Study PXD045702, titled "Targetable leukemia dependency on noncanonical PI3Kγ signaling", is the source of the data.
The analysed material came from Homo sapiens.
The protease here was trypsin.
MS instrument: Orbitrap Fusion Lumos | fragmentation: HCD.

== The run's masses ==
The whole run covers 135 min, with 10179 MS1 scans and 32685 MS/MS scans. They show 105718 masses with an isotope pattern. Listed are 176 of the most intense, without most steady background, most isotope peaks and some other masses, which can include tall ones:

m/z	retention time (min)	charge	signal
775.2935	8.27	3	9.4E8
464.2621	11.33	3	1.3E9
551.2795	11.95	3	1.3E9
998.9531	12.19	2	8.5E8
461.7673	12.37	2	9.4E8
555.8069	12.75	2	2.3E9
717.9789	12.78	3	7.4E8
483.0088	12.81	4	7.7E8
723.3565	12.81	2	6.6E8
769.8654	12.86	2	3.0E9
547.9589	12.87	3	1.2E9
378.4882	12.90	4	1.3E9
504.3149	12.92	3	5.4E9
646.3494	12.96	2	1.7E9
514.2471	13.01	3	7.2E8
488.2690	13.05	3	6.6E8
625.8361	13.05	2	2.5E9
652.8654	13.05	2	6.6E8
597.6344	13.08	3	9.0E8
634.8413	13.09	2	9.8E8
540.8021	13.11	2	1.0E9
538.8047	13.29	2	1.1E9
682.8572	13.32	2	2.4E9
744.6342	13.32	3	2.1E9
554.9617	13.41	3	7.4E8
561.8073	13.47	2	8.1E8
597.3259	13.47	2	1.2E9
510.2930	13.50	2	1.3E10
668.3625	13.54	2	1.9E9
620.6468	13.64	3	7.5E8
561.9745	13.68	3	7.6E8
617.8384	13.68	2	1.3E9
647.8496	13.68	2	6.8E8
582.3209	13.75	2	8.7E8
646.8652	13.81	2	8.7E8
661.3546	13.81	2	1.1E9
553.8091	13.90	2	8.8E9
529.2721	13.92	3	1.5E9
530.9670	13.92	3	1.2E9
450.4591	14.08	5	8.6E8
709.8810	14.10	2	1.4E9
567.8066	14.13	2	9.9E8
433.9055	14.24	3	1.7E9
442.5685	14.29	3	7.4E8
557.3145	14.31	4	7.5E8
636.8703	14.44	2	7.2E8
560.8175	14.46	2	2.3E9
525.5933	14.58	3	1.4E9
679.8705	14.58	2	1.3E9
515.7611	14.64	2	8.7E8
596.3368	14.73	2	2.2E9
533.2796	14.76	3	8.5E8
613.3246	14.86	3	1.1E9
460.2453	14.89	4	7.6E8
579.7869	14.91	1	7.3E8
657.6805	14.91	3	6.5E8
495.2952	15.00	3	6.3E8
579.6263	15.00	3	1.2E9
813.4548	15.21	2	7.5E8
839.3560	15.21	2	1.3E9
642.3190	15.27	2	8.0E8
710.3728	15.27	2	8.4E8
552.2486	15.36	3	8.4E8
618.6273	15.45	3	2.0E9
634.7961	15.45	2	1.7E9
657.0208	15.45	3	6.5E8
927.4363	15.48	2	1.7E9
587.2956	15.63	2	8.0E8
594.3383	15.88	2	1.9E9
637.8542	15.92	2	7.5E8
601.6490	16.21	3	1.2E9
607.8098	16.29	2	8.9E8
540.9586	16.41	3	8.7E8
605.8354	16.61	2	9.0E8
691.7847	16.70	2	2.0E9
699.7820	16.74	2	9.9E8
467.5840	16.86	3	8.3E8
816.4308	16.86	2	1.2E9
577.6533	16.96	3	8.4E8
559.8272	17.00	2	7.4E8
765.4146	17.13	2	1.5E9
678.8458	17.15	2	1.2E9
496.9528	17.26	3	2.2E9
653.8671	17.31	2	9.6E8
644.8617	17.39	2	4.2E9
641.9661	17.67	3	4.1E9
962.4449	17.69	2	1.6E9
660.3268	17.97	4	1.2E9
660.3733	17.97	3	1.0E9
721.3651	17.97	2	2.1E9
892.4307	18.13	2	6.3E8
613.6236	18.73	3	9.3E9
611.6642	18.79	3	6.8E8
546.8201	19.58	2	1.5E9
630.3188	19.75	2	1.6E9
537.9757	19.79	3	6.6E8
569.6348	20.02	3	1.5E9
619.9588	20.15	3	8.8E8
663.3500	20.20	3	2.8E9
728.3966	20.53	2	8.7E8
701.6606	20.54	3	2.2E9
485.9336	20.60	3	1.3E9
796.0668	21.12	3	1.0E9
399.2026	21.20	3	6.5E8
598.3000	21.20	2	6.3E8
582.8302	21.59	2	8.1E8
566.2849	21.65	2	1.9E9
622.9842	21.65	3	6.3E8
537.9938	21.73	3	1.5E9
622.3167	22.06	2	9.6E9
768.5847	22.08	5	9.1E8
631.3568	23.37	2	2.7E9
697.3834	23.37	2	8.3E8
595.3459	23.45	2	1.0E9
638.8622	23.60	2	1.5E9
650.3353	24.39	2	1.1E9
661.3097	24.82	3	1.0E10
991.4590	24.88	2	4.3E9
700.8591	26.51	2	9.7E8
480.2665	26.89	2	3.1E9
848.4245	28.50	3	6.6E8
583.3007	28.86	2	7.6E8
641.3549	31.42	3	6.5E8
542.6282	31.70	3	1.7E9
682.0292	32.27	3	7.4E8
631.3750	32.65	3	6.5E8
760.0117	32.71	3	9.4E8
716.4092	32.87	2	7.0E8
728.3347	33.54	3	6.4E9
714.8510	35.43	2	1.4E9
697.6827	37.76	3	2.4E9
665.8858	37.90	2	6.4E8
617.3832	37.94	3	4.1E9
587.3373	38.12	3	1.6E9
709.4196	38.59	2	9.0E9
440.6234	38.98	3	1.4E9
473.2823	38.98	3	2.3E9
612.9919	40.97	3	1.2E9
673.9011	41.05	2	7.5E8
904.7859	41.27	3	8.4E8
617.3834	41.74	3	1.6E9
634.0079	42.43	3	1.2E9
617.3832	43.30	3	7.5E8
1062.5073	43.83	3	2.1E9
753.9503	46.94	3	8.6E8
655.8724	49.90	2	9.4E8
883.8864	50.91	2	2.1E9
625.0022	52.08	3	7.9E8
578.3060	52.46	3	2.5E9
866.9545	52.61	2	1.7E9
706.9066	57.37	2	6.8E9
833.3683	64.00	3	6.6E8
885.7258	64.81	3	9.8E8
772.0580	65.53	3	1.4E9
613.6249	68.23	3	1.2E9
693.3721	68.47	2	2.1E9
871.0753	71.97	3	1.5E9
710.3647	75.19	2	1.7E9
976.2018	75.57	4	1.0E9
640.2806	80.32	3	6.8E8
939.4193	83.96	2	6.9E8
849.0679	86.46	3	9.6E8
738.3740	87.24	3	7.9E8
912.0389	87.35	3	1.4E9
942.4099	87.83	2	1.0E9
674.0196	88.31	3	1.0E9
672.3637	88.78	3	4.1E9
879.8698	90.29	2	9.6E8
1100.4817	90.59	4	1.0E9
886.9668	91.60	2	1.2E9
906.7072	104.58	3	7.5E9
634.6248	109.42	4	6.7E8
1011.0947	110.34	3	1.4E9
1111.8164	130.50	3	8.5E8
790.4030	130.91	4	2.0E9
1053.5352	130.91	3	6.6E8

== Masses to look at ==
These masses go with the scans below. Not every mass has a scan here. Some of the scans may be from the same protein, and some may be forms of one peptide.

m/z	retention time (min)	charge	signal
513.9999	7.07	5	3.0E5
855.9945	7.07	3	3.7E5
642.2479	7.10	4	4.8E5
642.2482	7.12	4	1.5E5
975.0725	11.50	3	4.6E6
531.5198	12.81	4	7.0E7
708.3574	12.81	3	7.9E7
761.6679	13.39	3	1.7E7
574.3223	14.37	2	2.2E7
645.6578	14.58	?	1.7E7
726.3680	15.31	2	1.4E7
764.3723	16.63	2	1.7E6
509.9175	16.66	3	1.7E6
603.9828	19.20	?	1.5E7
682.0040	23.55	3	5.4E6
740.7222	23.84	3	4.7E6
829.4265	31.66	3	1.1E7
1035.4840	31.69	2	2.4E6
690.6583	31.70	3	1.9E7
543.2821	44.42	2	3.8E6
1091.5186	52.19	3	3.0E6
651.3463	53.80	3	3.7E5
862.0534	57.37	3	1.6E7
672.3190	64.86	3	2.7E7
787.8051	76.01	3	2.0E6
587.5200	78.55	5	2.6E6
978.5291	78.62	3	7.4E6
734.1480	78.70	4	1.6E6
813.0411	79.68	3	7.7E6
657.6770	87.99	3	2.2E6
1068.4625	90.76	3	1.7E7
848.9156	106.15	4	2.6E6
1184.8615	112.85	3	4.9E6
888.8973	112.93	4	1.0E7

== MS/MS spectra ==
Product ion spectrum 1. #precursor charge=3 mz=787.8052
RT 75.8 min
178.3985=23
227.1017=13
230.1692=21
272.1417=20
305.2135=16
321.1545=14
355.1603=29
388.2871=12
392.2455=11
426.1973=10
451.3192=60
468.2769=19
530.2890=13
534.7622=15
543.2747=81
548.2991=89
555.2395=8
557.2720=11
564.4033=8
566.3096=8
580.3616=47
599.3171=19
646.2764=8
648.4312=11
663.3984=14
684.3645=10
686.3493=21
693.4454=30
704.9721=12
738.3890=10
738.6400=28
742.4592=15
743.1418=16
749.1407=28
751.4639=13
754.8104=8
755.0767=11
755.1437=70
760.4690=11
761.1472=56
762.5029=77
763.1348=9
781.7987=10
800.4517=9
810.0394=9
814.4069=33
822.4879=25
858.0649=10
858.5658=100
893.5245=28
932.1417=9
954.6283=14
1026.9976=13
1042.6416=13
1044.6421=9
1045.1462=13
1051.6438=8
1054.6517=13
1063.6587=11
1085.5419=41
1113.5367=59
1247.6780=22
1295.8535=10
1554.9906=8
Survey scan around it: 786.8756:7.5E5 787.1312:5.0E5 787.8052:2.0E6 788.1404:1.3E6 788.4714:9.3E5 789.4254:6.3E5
Shortlist:
#1 (+304.21)-SSS(+79.97)PPILTK(+304.21)PTLK(+304.21) (confidence 0.75)
#2 (+304.21)-SS(+79.97)SPPILTK(+304.21)PTLK(+304.21) (confidence 0.20)
Peaks accounted for, taking the likeliest candidate: whole tag (305.21), b1 (392.25), y1 (451.32), b3-H3PO4 (548.30), y2 (564.40), b3 (646.28), y6(2+) (648.43), y7(2+) (704.97), b9-H3PO4(2+) (751.46), parent-H3PO4(3+) (755.14), y4 (762.50), parent-H2O(3+) (781.80), b9(2+) (800.45), y9(2+) (810.04), y10(2+) (858.57), int(PPILTK(+304.21)) (954.63), y6 (1295.85)

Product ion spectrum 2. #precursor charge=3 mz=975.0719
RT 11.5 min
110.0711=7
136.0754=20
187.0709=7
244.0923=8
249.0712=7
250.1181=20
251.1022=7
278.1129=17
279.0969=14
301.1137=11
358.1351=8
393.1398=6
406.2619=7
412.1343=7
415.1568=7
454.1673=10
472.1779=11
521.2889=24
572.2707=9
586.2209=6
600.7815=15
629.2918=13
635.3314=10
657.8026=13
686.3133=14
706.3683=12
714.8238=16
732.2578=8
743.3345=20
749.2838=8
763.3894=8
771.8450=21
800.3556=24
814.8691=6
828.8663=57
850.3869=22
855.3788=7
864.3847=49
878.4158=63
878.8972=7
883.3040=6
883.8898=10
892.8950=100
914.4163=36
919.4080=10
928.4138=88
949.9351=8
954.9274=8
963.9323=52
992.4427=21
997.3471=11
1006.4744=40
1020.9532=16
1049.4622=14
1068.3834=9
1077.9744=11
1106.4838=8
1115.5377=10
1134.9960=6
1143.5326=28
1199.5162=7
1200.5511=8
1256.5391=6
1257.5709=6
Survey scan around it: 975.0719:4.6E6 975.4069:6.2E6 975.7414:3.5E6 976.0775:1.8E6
Shortlist:
#1 (+304.21)-TDNAGDQHGGGGGGGGGAGAAGGGGGGENYDD (confidence 0.99)
Peaks accounted for: immonium H (110.07), immonium Y (136.08), int(GE) (187.07), int(DQ) (244.09), y2 (249.07), int(NY-CO) (250.12), int(YD-CO) (251.10), int(NY) (278.11), int(YD) (279.10), int(DNA) (301.11), int(DNAG) (358.14), int(NYD) (393.14), b1 (406.26), y3 (412.13), b2 (521.29), b8(2+) (572.27), b9(2+) (600.78), b10(2+) (629.29), b3 (635.33), b11(2+) (657.80), b12(2+) (686.31), b4 (706.37), b13(2+) (714.82), b14(2+) (743.33), b5 (763.39), b15(2+) (771.85), b16(2+) (800.36), b17(2+) (828.87), b18-H2O(2+) (855.38), b18(2+) (864.38), b6 (878.42), y9 (883.30), b19-H2O(2+) (883.89), b19(2+) (892.90), b20-H2O(2+) (919.41), b20(2+) (928.41), b21-H2O(2+) (954.93), b21(2+) (963.93), b22(2+) (992.44), y11 (997.35), b7 (1006.47), b23(2+) (1020.95), b24(2+) (1049.46), y12 (1068.38), b25(2+) (1077.97), b26(2+) (1106.48), a8 (1115.54), b27(2+) (1135.00), b8 (1143.53), b28(2+) (1199.52), b9 (1200.55), b29(2+) (1256.54), b10 (1257.57)

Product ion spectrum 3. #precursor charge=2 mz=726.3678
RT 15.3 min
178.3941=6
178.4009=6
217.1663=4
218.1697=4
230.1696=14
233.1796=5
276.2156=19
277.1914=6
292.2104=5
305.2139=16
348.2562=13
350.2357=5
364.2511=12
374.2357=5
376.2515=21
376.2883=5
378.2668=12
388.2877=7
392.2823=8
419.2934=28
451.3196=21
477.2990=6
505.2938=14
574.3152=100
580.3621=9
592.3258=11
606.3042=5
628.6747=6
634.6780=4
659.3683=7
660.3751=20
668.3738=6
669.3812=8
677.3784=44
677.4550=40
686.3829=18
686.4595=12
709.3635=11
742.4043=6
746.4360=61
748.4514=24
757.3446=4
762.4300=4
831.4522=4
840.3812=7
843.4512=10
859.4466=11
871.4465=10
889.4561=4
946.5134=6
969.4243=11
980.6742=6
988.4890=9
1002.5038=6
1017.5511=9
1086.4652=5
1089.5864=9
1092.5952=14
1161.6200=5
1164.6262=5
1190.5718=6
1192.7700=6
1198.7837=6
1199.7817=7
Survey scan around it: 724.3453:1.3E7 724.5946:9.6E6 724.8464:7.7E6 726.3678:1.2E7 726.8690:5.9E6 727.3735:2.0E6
Shortlist:
#1 (+304.21)-AT(+79.97)DEEAK(+304.21) (confidence 0.40)
Peaks accounted for: whole tag (305.21), a1 (348.26), b1 (376.25), y1 (451.32), b3-H3PO4 (574.32), parent-H3PO4(2+) (677.38), y4-H2O (762.43)

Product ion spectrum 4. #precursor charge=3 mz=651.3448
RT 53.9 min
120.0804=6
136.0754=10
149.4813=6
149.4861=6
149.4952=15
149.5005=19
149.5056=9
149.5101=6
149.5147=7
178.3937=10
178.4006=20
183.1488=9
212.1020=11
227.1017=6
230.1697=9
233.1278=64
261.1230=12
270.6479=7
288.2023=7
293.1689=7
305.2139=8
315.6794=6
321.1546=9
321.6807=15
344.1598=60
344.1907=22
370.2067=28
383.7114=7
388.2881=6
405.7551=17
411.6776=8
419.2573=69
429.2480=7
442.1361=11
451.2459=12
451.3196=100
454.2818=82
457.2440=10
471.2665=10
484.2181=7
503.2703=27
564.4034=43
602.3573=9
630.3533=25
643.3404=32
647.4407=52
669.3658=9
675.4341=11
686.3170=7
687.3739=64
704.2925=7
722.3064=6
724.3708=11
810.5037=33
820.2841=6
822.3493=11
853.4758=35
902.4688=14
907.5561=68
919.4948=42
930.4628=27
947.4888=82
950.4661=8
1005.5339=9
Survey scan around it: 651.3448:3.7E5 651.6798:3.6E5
Shortlist:
#1 (+304.21)-NPNGPYPYT(+79.97)LK(+304.21) (confidence 0.99)
Peaks accounted for: immonium Y (136.08), int(PN) (212.10), int(PY-CO) (233.13), int(PY) (261.12), whole tag (305.21), y4-H3PO4(2+) (405.76), b1 (419.26), int(PYT(+79.97)) (442.14), y1 (451.32), y5-H3PO4(2+) (454.28), y5(2+) (503.27), y2 (564.40), a3 (602.36), b3 (630.35), y3-H3PO4 (647.44), b4-H2O (669.37), b4 (687.37), y4-H3PO4 (810.50), y5-H3PO4 (907.56), a6 (919.49), b6-NH3 (930.46), b6 (947.49), y5 (1005.53)

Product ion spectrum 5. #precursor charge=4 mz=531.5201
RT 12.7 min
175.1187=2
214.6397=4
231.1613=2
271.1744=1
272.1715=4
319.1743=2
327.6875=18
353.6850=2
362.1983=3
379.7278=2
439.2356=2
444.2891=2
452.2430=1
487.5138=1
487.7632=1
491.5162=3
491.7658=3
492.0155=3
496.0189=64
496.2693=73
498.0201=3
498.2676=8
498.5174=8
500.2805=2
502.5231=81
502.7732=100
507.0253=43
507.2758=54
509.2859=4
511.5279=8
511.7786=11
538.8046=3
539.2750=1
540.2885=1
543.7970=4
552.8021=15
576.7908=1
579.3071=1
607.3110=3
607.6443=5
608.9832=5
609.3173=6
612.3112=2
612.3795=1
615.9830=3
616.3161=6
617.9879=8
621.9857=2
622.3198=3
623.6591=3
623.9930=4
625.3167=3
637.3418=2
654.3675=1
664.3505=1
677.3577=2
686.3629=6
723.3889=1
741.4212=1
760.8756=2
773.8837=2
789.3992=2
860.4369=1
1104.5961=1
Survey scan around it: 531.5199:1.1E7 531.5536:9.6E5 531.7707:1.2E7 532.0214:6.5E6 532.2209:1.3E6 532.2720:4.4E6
Shortlist:
#1 (+304.21)-RPAEATSSPTS(+79.97)PERPR (confidence 0.98)
Peaks accounted for: y1 (175.12), y3(2+) (214.64), b1(2+) (231.16), b2-NH3(2+) (271.17), y2 (272.17), y5-NH3(2+) (319.17), y5(2+) (327.69), y6-H3PO4(2+) (362.20), b4(2+) (379.73), b7-H2O(2+) (500.28), parent-H3PO4(4+) (507.03), parent-H3PO4(4+) 13C (507.28), b7(2+) (509.29), y4-NH3 (540.29), b8-H2O(2+) (543.80), b8(2+) (552.80), b3-NH3 (612.38), y5-NH3 (637.34), y5 (654.37), b11-H3PO4(2+) (686.36), y6-H3PO4 (723.39), b4-NH3 (741.42), b8 (1104.60)

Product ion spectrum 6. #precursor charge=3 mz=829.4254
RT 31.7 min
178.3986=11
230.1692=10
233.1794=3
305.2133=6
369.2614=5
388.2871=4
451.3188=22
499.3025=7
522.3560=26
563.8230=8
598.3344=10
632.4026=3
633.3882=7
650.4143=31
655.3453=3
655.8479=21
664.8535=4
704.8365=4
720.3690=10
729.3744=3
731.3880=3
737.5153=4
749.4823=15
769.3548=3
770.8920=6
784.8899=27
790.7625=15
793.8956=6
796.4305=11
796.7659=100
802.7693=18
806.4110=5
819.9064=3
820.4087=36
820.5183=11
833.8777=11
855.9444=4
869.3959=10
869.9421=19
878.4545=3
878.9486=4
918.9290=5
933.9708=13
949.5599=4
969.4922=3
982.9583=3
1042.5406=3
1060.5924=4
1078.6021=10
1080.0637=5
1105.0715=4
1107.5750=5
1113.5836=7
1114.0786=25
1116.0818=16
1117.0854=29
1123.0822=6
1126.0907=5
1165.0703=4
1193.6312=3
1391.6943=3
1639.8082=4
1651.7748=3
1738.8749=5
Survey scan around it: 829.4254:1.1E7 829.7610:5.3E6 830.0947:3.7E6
Shortlist:
#1 (+304.21)-K(+304.21)MEES(+79.97)DEEAVQAK(+304.21) (confidence 0.99)
Peaks accounted for: whole tag (305.21), b1(2+) (369.26), y1 (451.32), b3(2+) (499.30), y2 (522.36), b4(2+) (563.82), b5-H3PO4(2+) (598.33), y3-H2O (632.40), y3-NH3 (633.39), y3 (650.41), b6-H3PO4(2+) (655.85), b6(2+) (704.84), b7-H3PO4(2+) (720.37), b1 (737.52), y4 (749.48), b7(2+) (769.35), b8-H3PO4(2+) (784.89), parent-H3PO4(3+) (796.77), b9-H3PO4(2+) (820.41), y5 (820.52), b8(2+) (833.88), b9(2+) (869.40), b10-H3PO4(2+) (869.94), b10(2+) (918.93), b11-H3PO4(2+) (933.97), y6 (949.56), b12-H3PO4(2+) (969.49), b11(2+) (982.96), y7-H2O (1060.59), y7 (1078.60), y8 (1193.63), y10-H3PO4 (1391.69), b9-H3PO4 (1639.81), y12-H3PO4 (1651.77), b10-H3PO4 (1738.87)

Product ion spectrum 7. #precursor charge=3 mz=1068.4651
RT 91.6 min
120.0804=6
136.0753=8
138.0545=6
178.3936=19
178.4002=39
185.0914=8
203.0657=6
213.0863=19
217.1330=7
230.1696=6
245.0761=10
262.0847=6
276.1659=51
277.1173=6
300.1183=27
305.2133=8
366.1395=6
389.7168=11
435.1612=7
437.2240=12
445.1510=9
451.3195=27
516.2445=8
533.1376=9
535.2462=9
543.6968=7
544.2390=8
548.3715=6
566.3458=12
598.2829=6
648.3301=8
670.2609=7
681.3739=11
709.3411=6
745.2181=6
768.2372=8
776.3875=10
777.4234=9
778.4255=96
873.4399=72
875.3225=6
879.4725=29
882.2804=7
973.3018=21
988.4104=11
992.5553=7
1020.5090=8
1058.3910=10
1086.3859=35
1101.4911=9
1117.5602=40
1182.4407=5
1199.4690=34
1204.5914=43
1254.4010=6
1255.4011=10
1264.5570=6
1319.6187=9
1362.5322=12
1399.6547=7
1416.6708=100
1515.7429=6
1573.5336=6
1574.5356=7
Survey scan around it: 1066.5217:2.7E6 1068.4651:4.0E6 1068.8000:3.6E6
Shortlist:
#1 (+42.01)-GEHS(+79.97)PDNNIIYFEAEEDELTPDDK(+304.21) (confidence 0.99)
Peaks accounted for: immonium F (120.08), immonium Y (136.08), whole tag (305.21), b3 (366.14), y4(2+) (389.72), b4-H3PO4 (435.16), y1 (451.32), b4 (533.14), b9(2+) (543.70), y2 (566.35), y3 (681.37), b6 (745.22), y4 (778.43), b8-H3PO4 (875.32), y5 (879.47), b8 (973.30), b9-H3PO4 (988.41), y6 (992.56), a9 (1058.39), b9 (1086.39), b10-H3PO4 (1101.49), b10-NH3 (1182.44), b10 (1199.47), b11-H3PO4 (1264.56), b11 (1362.53)

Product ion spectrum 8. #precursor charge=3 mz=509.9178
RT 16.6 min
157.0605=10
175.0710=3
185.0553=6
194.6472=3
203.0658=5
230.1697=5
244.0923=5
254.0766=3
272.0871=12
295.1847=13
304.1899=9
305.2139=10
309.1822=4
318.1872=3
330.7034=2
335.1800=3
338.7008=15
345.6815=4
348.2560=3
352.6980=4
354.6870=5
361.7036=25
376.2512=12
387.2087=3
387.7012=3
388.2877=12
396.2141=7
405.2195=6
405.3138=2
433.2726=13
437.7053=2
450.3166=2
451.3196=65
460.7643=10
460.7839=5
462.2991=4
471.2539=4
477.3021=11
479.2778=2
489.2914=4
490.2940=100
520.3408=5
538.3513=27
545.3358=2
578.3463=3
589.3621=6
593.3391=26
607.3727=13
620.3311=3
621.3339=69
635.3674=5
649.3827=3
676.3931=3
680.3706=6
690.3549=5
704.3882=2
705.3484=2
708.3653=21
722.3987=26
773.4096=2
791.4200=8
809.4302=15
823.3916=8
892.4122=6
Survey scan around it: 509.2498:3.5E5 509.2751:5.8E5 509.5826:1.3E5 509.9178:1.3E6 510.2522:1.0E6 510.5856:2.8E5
Shortlist:
#1 (+304.21)-AGGMSDS(+79.97)SK(+304.21) (confidence 0.98)
Peaks accounted for: int(SD-CO) (175.07), int(SD-H2O) (185.06), int(SD) (203.07), y3-H3PO4(2+) (304.19), whole tag (305.21), a1 (348.26), y4-H3PO4(2+) (361.70), b1 (376.25), y5-H3PO4(2+) (405.22), b2 (433.27), y1 (451.32), a3 (462.30), b3 (490.29), y2-H2O (520.34), y2 (538.35), a4 (593.34), y3-H3PO4 (607.37), b4 (621.33), a5 (680.37), b5-H2O (690.35), y3 (705.35), b5 (708.37), y4-H3PO4 (722.40), y5-H3PO4 (809.43), b6 (823.39), b7-H3PO4 (892.41)

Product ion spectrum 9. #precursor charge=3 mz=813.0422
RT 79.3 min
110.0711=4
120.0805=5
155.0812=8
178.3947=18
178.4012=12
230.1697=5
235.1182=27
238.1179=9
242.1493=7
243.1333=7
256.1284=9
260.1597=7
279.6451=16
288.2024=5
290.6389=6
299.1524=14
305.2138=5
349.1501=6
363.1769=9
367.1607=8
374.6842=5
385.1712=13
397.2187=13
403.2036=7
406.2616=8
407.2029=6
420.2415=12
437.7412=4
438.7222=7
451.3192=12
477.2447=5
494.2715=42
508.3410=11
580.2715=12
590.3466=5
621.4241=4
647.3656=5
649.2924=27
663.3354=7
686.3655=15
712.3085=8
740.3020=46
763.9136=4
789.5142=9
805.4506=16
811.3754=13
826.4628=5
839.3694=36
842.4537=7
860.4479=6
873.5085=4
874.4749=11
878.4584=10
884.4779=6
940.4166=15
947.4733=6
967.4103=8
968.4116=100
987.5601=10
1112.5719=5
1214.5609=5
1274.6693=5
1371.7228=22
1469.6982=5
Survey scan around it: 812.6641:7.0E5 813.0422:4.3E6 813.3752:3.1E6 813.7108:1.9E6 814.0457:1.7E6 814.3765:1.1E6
Shortlist:
#1 (+304.21)-DC(+57.02)C(+57.02)VEPGTELS(+79.97)PTLPHQL (confidence 0.98)
Peaks accounted for: immonium H (110.07), int(PG) (155.08), int(PH) (235.12), int(PGT-H2O) (238.12), y2-H2O (242.15), y2-NH3 (243.13), int(PGT) (256.13), y2 (260.16), whole tag (305.21), int(PHQ) (363.18), int(EPGT) (385.17), y3 (397.22), b1 (420.24), y8-H3PO4(2+) (437.74), y4-NH3 (477.24), y4 (494.27), b2 (580.27), y13-H3PO4(2+) (686.37), a3 (712.31), b3 (740.30), y7 (805.45), a4 (811.38), b4 (839.37), y8-H3PO4 (874.47), a5 (940.42), b5 (968.41), y9-H3PO4 (987.56), y12-H3PO4 (1274.67), y13-H3PO4 (1371.72), y13 (1469.70)

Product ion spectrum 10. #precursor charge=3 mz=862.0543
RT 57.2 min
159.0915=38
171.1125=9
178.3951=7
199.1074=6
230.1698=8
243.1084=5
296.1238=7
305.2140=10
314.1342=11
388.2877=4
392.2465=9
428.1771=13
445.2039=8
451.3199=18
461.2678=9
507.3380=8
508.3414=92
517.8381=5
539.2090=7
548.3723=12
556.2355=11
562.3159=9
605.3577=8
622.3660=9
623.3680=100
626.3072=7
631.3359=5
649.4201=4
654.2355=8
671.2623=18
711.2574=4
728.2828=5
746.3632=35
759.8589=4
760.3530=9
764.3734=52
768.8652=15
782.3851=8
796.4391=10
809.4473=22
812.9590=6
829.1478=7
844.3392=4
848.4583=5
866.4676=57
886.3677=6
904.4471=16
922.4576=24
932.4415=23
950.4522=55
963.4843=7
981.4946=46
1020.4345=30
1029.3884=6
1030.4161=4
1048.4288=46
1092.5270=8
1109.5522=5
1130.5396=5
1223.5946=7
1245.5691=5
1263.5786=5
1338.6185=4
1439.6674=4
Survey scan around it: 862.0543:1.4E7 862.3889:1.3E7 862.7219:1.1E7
Shortlist:
#1 (+304.21)-SS(+79.97)TSDWPTDNQDGWDGK(+304.21) (confidence 0.60)
#2 (+304.21)-SSTS(+79.97)DWPTDNQDGWDGK(+304.21) (confidence 0.20)
#3 (+304.21)-SST(+79.97)SDWPTDNQDGWDGK(+304.21) (confidence 0.15)
Peaks accounted for, taking the likeliest candidate: immonium W (159.09), int(PT-CO) (171.11), int(PT) (199.11), int(NQ) (243.11), int(PTD-H2O) (296.12), whole tag (305.21), int(PTD) (314.13), b1 (392.25), int(PTDN) (428.18), y1 (451.32), b2-H3PO4 (461.27), y2 (508.34), int(PTDNQ) (556.24), b3-H3PO4 (562.32), y3-H2O (605.36), y3 (623.37), int(PTDNQD) (671.26), y11-H2O(2+) (759.86), y11-NH3(2+) (760.35), b5-H3PO4 (764.37), y11(2+) (768.87), y4 (809.45), b5-H2O (844.34), y5-H2O (848.46), y5 (866.47), b6-H3PO4 (950.45), y6-H2O (963.48), y6 (981.49), a6 (1020.43), b6-H2O (1030.42), b6 (1048.43), y7-NH3 (1092.53), y7 (1109.55), y8 (1223.59), b9-H3PO4 (1263.58), y9 (1338.62), y10 (1439.67)

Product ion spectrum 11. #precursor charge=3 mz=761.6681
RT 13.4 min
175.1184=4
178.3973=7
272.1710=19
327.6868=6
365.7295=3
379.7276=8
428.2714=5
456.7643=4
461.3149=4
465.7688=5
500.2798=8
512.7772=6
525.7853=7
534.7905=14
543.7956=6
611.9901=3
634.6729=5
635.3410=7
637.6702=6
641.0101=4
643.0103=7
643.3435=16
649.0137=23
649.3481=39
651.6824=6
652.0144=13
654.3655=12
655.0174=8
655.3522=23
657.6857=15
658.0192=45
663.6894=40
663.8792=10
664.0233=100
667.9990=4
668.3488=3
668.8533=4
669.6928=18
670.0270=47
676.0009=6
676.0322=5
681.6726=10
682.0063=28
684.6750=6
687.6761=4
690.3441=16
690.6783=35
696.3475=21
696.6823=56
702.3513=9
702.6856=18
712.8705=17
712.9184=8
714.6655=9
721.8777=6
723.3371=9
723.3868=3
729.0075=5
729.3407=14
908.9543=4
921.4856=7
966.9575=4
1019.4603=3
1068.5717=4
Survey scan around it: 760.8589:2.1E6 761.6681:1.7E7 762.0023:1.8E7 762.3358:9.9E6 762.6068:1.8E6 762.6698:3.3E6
Against scan 5, the neutral mass is about 159.93 Da heavier. Recurring here: scan 5's b4(2+), y1, y2, y5 and y5(2+).
Shortlist:
#1 (+304.21)-RPAEATS(+79.97)S(+79.97)PTS(+79.97)PERPR (confidence 0.55)
#2 (+304.21)-RPAEAT(+79.97)SS(+79.97)PTS(+79.97)PERPR (confidence 0.20)
Peaks accounted for, taking the likeliest candidate: y1 (175.12), y2 (272.17), y5(2+) (327.69), b4(2+) (379.73), y3 (428.27), b6-H2O(2+) (456.76), b1 (461.31), b6(2+) (465.77), b7-H3PO4(2+) (500.28), y5 (654.37), y6-H3PO4 (723.39), parent-H3PO4(3+) (729.01), y8-H3PO4 (921.49), y8 (1019.46)

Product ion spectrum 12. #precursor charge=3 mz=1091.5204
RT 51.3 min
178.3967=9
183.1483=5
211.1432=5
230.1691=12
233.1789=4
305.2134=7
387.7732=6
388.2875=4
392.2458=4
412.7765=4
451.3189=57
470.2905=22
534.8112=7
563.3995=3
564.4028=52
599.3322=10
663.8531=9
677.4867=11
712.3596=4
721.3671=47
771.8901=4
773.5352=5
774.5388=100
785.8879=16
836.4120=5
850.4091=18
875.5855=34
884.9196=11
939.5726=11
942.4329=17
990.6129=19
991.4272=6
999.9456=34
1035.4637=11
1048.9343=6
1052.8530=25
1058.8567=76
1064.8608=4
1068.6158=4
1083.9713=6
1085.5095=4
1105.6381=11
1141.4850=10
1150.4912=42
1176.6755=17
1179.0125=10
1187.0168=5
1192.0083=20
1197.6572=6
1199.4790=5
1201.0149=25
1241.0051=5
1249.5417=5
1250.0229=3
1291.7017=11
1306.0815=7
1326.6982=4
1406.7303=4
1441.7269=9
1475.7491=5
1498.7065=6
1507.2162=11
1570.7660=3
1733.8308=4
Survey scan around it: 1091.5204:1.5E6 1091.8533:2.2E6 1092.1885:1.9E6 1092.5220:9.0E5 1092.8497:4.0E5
Shortlist:
#1 (+304.21)-SK(+304.21)DEEEDEES(+79.97)DDADDTPILK(+304.21) (confidence 0.99)
Peaks accounted for: int(PI-CO) (183.15), int(PI) (211.14), whole tag (305.21), y4(2+) (387.77), b1 (392.25), b2(2+) (412.78), y1 (451.32), b3(2+) (470.29), b4(2+) (534.81), y2 (564.40), b5(2+) (599.33), b6(2+) (663.85), y3 (677.49), b7-H2O(2+) (712.36), b7(2+) (721.37), y4 (774.54), b8(2+) (785.89), b9(2+) (850.41), y5 (875.59), b10-H3PO4(2+) (884.92), b3 (939.57), b11-H3PO4(2+) (942.43), y6 (990.61), b11(2+) (991.43), b12-H3PO4(2+) (999.95), b13-H3PO4(2+) (1035.46), b12(2+) (1048.93), parent-H3PO4(3+) (1058.86), b4 (1068.62), parent-H2O(3+) (1085.51), y7 (1105.64), b15-H3PO4(2+) (1150.49), y8 (1176.68), b5 (1197.66), b15(2+) (1199.48), b16-H3PO4(2+) (1201.01), b16-H2O(2+) (1241.01), b17-H3PO4(2+) (1249.54), y9 (1291.70), b18-H3PO4(2+) (1306.08), b6 (1326.70), y10 (1406.73), b7 (1441.73), y11-H3PO4 (1475.75), b8 (1570.77), y13-H3PO4 (1733.83)

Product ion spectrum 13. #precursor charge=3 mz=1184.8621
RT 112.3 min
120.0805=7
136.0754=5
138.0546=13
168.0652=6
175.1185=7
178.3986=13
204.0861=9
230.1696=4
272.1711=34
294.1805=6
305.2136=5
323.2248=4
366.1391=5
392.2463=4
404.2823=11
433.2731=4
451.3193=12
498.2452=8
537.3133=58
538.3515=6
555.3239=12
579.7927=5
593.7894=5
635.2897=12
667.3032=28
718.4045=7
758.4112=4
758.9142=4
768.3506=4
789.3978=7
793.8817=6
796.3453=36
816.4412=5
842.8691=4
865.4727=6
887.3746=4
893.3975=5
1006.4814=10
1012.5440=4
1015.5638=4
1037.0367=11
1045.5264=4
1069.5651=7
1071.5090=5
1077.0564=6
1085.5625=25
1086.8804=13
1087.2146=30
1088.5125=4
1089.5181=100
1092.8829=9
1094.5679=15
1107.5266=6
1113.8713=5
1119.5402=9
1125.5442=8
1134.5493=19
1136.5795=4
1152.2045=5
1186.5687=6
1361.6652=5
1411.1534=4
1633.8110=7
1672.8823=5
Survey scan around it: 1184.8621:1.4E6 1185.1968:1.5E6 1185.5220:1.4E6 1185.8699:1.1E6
Shortlist:
#1 (+304.21)-SC(+57.02)DEPLT(+79.97)PPPHS(+79.97)PTSMLQLIHDPVS(+79.97)PR (confidence 0.98)
Peaks accounted for: y1 (175.12), y2 (272.17), whole tag (305.21), b1 (392.25), y5-H3PO4 (537.31), y5 (635.29), b3 (667.30), a4 (768.35), y7-H3PO4 (789.40), b4 (796.35), b12-H3PO4(2+) (842.87), y7 (887.37), b5 (893.40), b6 (1006.48), y9-H3PO4 (1015.56), b7-H3PO4 (1089.52), y20-H3PO4(2+) (1134.55), parent-H3PO4(3+) (1152.20), b8-H3PO4 (1186.57), y15-H3PO4 (1672.88)

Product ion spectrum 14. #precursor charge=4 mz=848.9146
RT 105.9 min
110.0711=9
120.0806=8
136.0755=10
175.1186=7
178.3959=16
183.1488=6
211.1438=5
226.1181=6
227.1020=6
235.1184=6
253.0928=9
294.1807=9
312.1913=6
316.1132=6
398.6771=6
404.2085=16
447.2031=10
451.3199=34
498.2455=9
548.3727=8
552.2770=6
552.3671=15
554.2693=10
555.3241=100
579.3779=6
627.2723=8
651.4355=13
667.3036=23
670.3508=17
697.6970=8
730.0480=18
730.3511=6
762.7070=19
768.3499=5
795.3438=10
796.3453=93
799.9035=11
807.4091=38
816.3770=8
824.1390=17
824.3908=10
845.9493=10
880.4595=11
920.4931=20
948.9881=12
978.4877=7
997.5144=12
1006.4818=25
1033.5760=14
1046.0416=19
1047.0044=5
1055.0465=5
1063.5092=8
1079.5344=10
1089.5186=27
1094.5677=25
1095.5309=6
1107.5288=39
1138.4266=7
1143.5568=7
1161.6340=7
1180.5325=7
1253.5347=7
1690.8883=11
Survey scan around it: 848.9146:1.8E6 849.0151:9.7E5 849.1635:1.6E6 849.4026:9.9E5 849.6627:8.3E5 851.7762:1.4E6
Against scan 13, the neutral mass is about 159.94 Da lighter. Recurring here: that scan's b3, b4, b6 and y1.
Shortlist:
#1 (+304.21)-SC(+57.02)DEPLTPPPHS(+79.97)PTSMLQLIHDPVSPR (confidence 0.99)
Peaks accounted for: immonium H (110.07), y1 (175.12), int(PL-CO) (183.15), int(PL) (211.14), int(EP) (227.10), int(PH) (235.12), int(HD) (253.09), int(PLT-H2O) (294.18), int(PLT) (312.19), y7(2+) (404.21), b2 (552.28), y5 (555.32), b3 (667.30), y6 (670.35), y19(3+) (730.35), y20(3+) (762.71), a4 (768.35), b4 (796.35), y7 (807.41), y15(2+) (845.95), y16-H3PO4(2+) (880.46), y8 (920.49), y17-H3PO4(2+) (948.99), a6 (978.49), y18-H3PO4(2+) (997.51), b6 (1006.48), y9 (1033.58), y19-H3PO4(2+) (1046.04), a7 (1079.53), b7-H2O (1089.52), y20-H3PO4(2+) (1094.57), b7 (1107.53), y20(2+) (1143.56), y10 (1161.63), b18(2+) (1180.53), y15 (1690.89)

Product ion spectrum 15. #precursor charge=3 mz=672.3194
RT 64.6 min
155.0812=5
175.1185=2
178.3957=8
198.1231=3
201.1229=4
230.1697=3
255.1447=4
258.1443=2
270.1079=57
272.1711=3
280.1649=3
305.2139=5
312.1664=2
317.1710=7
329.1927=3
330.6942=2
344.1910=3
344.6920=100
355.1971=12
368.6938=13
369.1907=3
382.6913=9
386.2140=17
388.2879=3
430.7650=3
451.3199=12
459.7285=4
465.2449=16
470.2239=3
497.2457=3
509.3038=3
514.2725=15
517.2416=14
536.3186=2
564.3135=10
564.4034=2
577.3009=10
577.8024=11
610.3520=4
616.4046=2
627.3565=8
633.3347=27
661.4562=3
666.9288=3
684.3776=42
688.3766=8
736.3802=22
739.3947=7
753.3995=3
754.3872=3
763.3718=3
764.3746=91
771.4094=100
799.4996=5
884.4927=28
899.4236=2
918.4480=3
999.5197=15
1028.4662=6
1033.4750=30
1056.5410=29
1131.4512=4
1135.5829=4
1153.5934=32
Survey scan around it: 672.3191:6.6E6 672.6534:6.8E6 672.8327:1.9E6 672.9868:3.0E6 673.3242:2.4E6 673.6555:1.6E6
Shortlist:
#1 (+304.21)-C(+57.02)VS(+79.97)MPGDISGLQGGPR (confidence 0.99)
Peaks accounted for: int(PG) (155.08), y1 (175.12), int(IS) (201.12), y2-NH3 (255.14), int(ISG) (258.14), int(PGD) (270.11), y2 (272.17), whole tag (305.21), y3-NH3 (312.17), y3 (329.19), y4-NH3 (369.19), y4 (386.21), b1 (465.24), int(PGDIS) (470.22), y5-NH3 (497.25), y5 (514.27), a2 (536.32), b2 (564.31), y12(2+) (577.30), y12(2+) 13C (577.80), y6 (627.36), b3-H3PO4 (633.33), y7 (684.38), y8-H2O (753.40), y8-NH3 (754.39), b4-H3PO4 (764.37), y8 (771.41), y9 (884.49), b6-H3PO4 (918.45), y10 (999.52), b7-H3PO4 (1033.48), y11 (1056.54), b7 (1131.45), y12-H2O (1135.58), y12 (1153.59)

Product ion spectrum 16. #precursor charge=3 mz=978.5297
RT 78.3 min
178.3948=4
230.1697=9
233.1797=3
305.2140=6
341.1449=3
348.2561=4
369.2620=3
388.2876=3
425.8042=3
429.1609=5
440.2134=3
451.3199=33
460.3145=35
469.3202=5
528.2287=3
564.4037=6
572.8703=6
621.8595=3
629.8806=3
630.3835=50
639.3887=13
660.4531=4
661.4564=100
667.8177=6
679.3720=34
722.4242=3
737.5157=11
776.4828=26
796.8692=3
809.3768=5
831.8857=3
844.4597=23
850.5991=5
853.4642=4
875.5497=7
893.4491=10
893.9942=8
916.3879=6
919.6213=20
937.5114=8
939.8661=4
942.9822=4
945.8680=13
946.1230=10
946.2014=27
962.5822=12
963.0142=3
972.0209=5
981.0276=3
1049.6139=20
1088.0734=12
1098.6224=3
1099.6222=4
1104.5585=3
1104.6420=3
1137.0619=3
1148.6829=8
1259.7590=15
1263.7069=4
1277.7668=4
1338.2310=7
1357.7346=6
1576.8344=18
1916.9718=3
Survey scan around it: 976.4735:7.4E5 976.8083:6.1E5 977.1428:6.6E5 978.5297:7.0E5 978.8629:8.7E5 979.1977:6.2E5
Shortlist:
#1 (+304.21)-K(+304.21)LS(+79.97)PQDPSEDVSSVDPLK(+304.21) (confidence 0.99)
Peaks accounted for: whole tag (305.21), int(PQD) (341.14), b1(2+) (369.26), b2(2+) (425.80), int(DPSE) (429.16), y1 (451.32), b3-H3PO4(2+) (460.31), int(PSEDV) (528.23), y2 (564.40), b5-H3PO4(2+) (572.87), b5(2+) (621.86), b6-H3PO4(2+) (630.38), y3 (661.46), b6(2+) (679.37), b8-H3PO4(2+) (722.42), b1 (737.52), y4 (776.48), b10-H3PO4(2+) (844.46), b2 (850.60), y5 (875.55), b10(2+) (893.45), b11-H3PO4(2+) (893.99), b3-H3PO4 (919.62), b12-H3PO4(2+) (937.51), b11(2+) (942.98), parent-H3PO4(3+) (945.87), parent-H3PO4(3+) 13C (946.20), y6 (962.58), b13-H3PO4(2+) (981.03), y7 (1049.61), b15-H3PO4(2+) (1088.07), b15(2+) (1137.06), y8 (1148.68), b6-H3PO4 (1259.76), y9 (1263.71), b6 (1357.73), y12 (1576.83), y15 (1916.97)

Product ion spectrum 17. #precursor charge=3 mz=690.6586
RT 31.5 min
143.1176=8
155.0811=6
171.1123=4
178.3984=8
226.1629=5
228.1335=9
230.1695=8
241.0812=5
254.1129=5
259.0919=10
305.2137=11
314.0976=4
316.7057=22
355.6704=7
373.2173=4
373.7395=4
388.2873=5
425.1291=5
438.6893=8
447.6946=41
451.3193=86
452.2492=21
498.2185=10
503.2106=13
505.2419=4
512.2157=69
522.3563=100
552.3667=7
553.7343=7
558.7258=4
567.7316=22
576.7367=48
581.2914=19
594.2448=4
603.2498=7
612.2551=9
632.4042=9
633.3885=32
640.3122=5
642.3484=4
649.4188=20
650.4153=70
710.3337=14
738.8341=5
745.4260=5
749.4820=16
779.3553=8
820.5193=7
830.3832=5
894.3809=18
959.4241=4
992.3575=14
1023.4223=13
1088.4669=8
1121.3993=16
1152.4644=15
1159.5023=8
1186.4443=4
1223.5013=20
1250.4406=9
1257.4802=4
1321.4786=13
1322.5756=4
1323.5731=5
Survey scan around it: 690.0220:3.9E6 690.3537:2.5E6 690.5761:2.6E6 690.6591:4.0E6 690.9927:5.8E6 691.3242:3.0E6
Compared with scan 6, the neutral mass is about 416.30 Da lighter. The peaks in common include scan 6's y1, y2, y3, y4 and y5.
Shortlist:
#1 (+304.21)-M(+15.99)EES(+79.97)DEEAVQAK(+304.21) (confidence 0.99)
Peaks accounted for: int(AV-CO) (143.12), int(AV) (171.11), y1(2+) (226.16), int(VQ) (228.13), int(EE-H2O) (241.08), int(EE) (259.09), whole tag (305.21), y1 (451.32), b1 (452.25), y2 (522.36), b2 (581.29), y3-H2O (632.40), y3-NH3 (633.39), y3 (650.42), b3 (710.33), y4 (749.48), b4-H3PO4 (779.36), y5 (820.52), b5-H3PO4 (894.38), b5 (992.36), b6-H3PO4 (1023.42), b6 (1121.40), b7-H3PO4 (1152.46), b7-CH4SO (1186.44), b8-H3PO4 (1223.50), b7 (1250.44), b8-CH4SO (1257.48), b8 (1321.48), b9-H3PO4 (1322.58), b9-H3PO4 13C (1323.57)

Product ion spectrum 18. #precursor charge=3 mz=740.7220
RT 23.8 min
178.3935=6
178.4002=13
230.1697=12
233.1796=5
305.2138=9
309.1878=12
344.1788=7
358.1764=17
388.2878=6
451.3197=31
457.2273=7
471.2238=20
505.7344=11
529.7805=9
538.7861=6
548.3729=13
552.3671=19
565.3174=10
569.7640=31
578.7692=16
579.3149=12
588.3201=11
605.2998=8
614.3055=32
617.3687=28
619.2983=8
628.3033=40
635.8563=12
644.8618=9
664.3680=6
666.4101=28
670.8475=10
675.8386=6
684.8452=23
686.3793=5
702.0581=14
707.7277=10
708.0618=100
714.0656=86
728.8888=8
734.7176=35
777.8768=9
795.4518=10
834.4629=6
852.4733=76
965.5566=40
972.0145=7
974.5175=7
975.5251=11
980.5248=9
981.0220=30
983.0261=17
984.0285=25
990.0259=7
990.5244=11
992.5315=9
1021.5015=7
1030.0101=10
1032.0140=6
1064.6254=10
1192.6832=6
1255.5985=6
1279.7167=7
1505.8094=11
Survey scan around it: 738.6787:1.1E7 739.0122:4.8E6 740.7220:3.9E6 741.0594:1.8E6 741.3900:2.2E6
Shortlist:
#1 (+304.21)-SRS(+79.97)PESQVIGENTK(+304.21) (confidence 0.98)
Peaks accounted for: whole tag (305.21), b3-H3PO4(2+) (309.19), b3(2+) (358.18), y1 (451.32), b5(2+) (471.22), b6-H2O(2+) (505.73), b7-H3PO4(2+) (529.78), y2 (552.37), b7-H2O(2+) (569.76), b7(2+) (578.77), b8-H3PO4(2+) (579.31), b3-H3PO4 (617.37), b8-H2O(2+) (619.30), b8(2+) (628.30), b9-H3PO4(2+) (635.86), b10-H3PO4(2+) (664.37), y3 (666.41), b9-H2O(2+) (675.84), b9(2+) (684.85), parent-H3PO4(3+) (708.06), b11-H3PO4(2+) (728.89), parent-H2O(3+) (734.72), b11(2+) (777.88), y4 (795.45), y5-H2O (834.46), y5 (852.47), y6 (965.56), y7 (1064.63), y8 (1192.68), b8 (1255.60), y9 (1279.72), y11 (1505.81)

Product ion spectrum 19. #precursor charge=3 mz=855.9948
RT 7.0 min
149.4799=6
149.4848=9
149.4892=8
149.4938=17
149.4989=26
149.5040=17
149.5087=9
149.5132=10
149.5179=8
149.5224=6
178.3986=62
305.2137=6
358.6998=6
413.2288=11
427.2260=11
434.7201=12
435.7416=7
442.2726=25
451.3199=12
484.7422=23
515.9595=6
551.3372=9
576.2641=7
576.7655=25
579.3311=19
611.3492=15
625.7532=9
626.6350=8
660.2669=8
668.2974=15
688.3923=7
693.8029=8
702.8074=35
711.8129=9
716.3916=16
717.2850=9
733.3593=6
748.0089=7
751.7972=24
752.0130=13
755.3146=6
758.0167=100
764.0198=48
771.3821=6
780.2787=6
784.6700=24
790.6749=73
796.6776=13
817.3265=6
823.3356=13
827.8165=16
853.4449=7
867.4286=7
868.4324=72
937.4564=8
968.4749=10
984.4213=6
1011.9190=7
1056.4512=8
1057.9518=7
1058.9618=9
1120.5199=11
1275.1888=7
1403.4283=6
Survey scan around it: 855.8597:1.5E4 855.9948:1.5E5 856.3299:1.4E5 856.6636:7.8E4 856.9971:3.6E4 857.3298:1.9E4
Shortlist:
#1 (+304.21)-HHHHDS(+79.97)DS(+79.97)NS(+79.97)PC(+57.02)C(+57.02)K(+304.21) (confidence 0.98)
Peaks accounted for: whole tag (305.21), b3(2+) (358.70), b4(2+) (427.23), y4(2+) (434.72), b1 (442.27), y1 (451.32), b5(2+) (484.74), a2 (551.34), b7-H3PO4(2+) (576.77), b2 (579.33), y2 (611.35), b7(2+) (625.75), b8-H3PO4(2+) (660.27), a3 (688.39), b3 (716.39), b9-H3PO4(2+) (717.29), y3 (771.38), parent-H3PO4(3+) (823.34), b4 (853.44), y4 (868.43), y5-H3PO4 (937.46), b5 (968.47)

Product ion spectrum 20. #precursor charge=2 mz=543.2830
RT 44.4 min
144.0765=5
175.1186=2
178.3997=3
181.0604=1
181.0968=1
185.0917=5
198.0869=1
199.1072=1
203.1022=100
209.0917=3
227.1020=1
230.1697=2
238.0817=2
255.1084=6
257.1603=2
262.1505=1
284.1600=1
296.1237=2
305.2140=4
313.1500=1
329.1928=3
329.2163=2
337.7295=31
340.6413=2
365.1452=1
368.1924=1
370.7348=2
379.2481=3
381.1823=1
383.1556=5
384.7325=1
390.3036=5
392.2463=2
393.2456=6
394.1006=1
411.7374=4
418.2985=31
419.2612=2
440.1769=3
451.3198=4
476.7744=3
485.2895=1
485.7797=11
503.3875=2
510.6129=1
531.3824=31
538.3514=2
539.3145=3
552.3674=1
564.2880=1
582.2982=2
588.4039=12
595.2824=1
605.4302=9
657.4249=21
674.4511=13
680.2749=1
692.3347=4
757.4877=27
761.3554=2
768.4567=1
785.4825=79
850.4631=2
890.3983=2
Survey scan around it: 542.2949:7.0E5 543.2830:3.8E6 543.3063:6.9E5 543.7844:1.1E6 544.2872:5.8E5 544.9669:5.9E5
Shortlist:
#1 (+304.21)-LLGS(+79.97)QPS (confidence 0.99)
Peaks accounted for: y2-H2O (185.09), y2 (203.10), whole tag (305.21), y3-H2O (313.15), a1 (390.30), b1 (418.30), a2 (503.39), b2 (531.38), b3 (588.40), b4-H3PO4 (657.42), b5-H3PO4 (785.48)

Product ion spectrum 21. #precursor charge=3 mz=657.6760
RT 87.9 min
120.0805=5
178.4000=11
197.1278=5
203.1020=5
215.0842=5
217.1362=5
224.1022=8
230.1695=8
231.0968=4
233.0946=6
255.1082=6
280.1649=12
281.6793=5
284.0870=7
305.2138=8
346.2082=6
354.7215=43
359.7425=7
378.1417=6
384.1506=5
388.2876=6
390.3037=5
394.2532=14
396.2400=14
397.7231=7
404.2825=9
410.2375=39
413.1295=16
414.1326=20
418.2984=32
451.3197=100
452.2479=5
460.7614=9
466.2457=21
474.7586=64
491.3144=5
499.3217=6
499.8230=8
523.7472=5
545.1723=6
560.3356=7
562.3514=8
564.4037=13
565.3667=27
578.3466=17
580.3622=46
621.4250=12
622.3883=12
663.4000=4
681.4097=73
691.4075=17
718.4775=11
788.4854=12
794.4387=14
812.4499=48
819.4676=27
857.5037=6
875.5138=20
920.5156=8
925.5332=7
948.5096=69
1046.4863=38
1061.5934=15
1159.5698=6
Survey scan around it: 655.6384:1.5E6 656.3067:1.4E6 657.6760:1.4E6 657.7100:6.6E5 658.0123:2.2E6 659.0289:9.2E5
Shortlist:
#1 (+304.21)-LFGS(+79.97)QEIMTEK(+304.21) (confidence 0.99)
Peaks accounted for: immonium F (120.08), int(TE-CO) (203.10), int(MT-H2O) (215.08), int(TE) (231.10), int(MT) (233.09), y2-H2O(2+) (281.68), whole tag (305.21), a1 (390.30), y4-H2O(2+) (397.72), b1 (418.30), y1 (451.32), y2-H2O (562.35), b2 (565.37), y2 (580.36), b3 (622.39), y3-H2O (663.40), y3 (681.41), b4-H3PO4 (691.41), y4-H2O (794.44), y4 (812.45), b5-H3PO4 (819.47), y5 (925.53), b6-H3PO4 (948.51), b6 (1046.49), b7-H3PO4 (1061.59), b7 (1159.57)

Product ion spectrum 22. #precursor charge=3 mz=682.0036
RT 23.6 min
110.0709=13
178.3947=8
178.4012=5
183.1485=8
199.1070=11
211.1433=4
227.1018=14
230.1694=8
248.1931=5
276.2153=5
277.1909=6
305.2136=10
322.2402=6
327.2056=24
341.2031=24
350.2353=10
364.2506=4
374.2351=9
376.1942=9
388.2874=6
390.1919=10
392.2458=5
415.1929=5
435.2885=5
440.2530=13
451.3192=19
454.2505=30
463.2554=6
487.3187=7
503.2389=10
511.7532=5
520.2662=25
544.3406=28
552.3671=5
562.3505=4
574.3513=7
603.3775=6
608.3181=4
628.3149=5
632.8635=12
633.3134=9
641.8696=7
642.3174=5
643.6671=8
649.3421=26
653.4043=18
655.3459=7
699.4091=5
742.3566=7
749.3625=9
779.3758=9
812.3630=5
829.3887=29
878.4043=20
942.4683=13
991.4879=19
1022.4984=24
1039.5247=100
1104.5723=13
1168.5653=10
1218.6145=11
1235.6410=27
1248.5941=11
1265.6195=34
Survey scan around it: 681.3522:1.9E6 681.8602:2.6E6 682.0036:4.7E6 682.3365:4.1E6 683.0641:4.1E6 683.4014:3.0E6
Shortlist:
#1 (+304.21)-S(+79.97)LGHPEPLSNGRPQGN (confidence 0.99)
Peaks accounted for: immonium H (110.07), int(PL-CO) (183.15), int(PE-CO) (199.11), int(PL) (211.14), int(PE) (227.10), whole tag (305.21), b4-H3PO4(2+) (341.20), b4(2+) (390.19), y4 (415.19), b6-H3PO4(2+) (454.25), b2-H3PO4 (487.32), b6(2+) (503.24), y10-NH3(2+) (511.75), y10(2+) (520.27), b3-H3PO4 (544.34), y6 (628.31), y12(2+) (633.31), b3 (642.32), parent-H3PO4(3+) (649.34), y7 (742.36), b4 (779.38), y8-NH3 (812.36), y8 (829.39), y9 (942.47), y10-NH3 (1022.50), y10 (1039.52), y11 (1168.57), y12-NH3 (1248.59), y12 (1265.62)

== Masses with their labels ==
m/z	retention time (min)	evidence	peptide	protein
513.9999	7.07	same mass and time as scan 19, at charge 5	(+304.21)-HHHHDS(+79.97)DS(+79.97)NS(+79.97)PC(+57.02)C(+57.02)K(+304.21)	MMTAG2
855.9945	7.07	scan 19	(+304.21)-HHHHDS(+79.97)DS(+79.97)NS(+79.97)PC(+57.02)C(+57.02)K(+304.21)	MMTAG2
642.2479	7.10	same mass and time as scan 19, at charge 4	(+304.21)-HHHHDS(+79.97)DS(+79.97)NS(+79.97)PC(+57.02)C(+57.02)K(+304.21)	MMTAG2
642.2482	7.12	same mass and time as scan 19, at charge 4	(+304.21)-HHHHDS(+79.97)DS(+79.97)NS(+79.97)PC(+57.02)C(+57.02)K(+304.21)	MMTAG2
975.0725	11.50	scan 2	(+304.21)-TDNAGDQHGGGGGGGGGAGAAGGGGGGENYDD	HNRNPL
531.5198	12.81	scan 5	(+304.21)-RPAEATSSPTS(+79.97)PERPR	MMTAG2
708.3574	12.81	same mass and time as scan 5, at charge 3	(+304.21)-RPAEATSSPTS(+79.97)PERPR	MMTAG2
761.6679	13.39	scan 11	(+304.21)-RPAEATS(+79.97)S(+79.97)PTS(+79.97)PERPR (uncertain)	MMTAG2, if the peptide is right
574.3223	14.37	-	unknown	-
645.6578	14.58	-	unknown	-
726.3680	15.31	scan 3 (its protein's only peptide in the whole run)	(+304.21)-AT(+79.97)DEEAK(+304.21) (only a guess)	SMTNL1, if the peptide is right (rests on one peptide)
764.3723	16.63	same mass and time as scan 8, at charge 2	(+304.21)-AGGMSDS(+79.97)SK(+304.21)	GBF1
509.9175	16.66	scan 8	(+304.21)-AGGMSDS(+79.97)SK(+304.21)	GBF1
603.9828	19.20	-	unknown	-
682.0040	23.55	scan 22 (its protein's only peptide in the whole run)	(+304.21)-S(+79.97)LGHPEPLSNGRPQGN	PSEN1 (rests on one peptide)
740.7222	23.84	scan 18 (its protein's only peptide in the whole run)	(+304.21)-SRS(+79.97)PESQVIGENTK(+304.21)	ZRANB2 (rests on one peptide)
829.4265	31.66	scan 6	(+304.21)-K(+304.21)MEES(+79.97)DEEAVQAK(+304.21)	KDM2A
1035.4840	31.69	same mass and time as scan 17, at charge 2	(+304.21)-M(+15.99)EES(+79.97)DEEAVQAK(+304.21)	KDM2A
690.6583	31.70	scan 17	(+304.21)-M(+15.99)EES(+79.97)DEEAVQAK(+304.21)	KDM2A
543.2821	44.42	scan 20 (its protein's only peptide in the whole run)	(+304.21)-LLGS(+79.97)QPS	UBQLN1 (or a close relative) (rests on one peptide)
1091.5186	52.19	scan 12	(+304.21)-SK(+304.21)DEEEDEES(+79.97)DDADDTPILK(+304.21)	KAT6A
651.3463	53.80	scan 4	(+304.21)-NPNGPYPYT(+79.97)LK(+304.21)	HNRNPL
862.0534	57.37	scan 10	(+304.21)-SS(+79.97)TSDWPTDNQDGWDGK(+304.21) (site uncertain)	KAT6A
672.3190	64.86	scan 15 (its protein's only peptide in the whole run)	(+304.21)-C(+57.02)VS(+79.97)MPGDISGLQGGPR	PNPLA6 (rests on one peptide)
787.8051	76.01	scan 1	(+304.21)-SSS(+79.97)PPILTK(+304.21)PTLK(+304.21) (site uncertain)	KAT6A
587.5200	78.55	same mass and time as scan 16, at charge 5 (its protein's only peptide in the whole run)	(+304.21)-K(+304.21)LS(+79.97)PQDPSEDVSSVDPLK(+304.21)	HS1BP3 (rests on one peptide)
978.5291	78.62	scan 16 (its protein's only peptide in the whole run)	(+304.21)-K(+304.21)LS(+79.97)PQDPSEDVSSVDPLK(+304.21)	HS1BP3 (rests on one peptide)
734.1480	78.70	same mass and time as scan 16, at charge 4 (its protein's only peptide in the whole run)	(+304.21)-K(+304.21)LS(+79.97)PQDPSEDVSSVDPLK(+304.21)	HS1BP3 (rests on one peptide)
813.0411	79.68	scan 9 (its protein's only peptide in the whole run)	(+304.21)-DC(+57.02)C(+57.02)VEPGTELS(+79.97)PTLPHQL	CAMK1 (rests on one peptide)
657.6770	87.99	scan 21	(+304.21)-LFGS(+79.97)QEIMTEK(+304.21)	KAT6A
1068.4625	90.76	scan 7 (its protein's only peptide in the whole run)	(+42.01)-GEHS(+79.97)PDNNIIYFEAEEDELTPDDK(+304.21)	MTF1 (rests on one peptide)
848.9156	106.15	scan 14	(+304.21)-SC(+57.02)DEPLTPPPHS(+79.97)PTSMLQLIHDPVSPR	KDM2A
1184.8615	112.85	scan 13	(+304.21)-SC(+57.02)DEPLT(+79.97)PPPHS(+79.97)PTSMLQLIHDPVS(+79.97)PR	KDM2A
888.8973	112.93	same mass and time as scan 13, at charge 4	(+304.21)-SC(+57.02)DEPLT(+79.97)PPPHS(+79.97)PTSMLQLIHDPVS(+79.97)PR	KDM2A

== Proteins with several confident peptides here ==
- Scans 1, 10, 12 and 21: 4 peptides of Histone acetyltransferase KAT6A (KAT6A, Q92794). These scans cover residues 447-463, 470-480, 999-1011 and 1104-1123 of its 2004 residues.
- Scans 2 and 4: 2 peptides of Heterogeneous nuclear ribonucleoprotein L (HNRNPL, P14866). These scans cover residues 63-94 and 569-579 of its 589 residues.
- Scans 5 and 19: 2 peptides of Multiple myeloma tumor-associated protein 2 (MMTAG2, Q9BU76). These scans cover residues 210-239 of its 263 residues. Scan 11 may belong here too.
- Scans 6, 13, 14 and 17: 3 peptides of Lysine-specific demethylase 2A (KDM2A, Q9Y2K7). These scans cover residues 688-700 and 707-733 of its 1162 residues.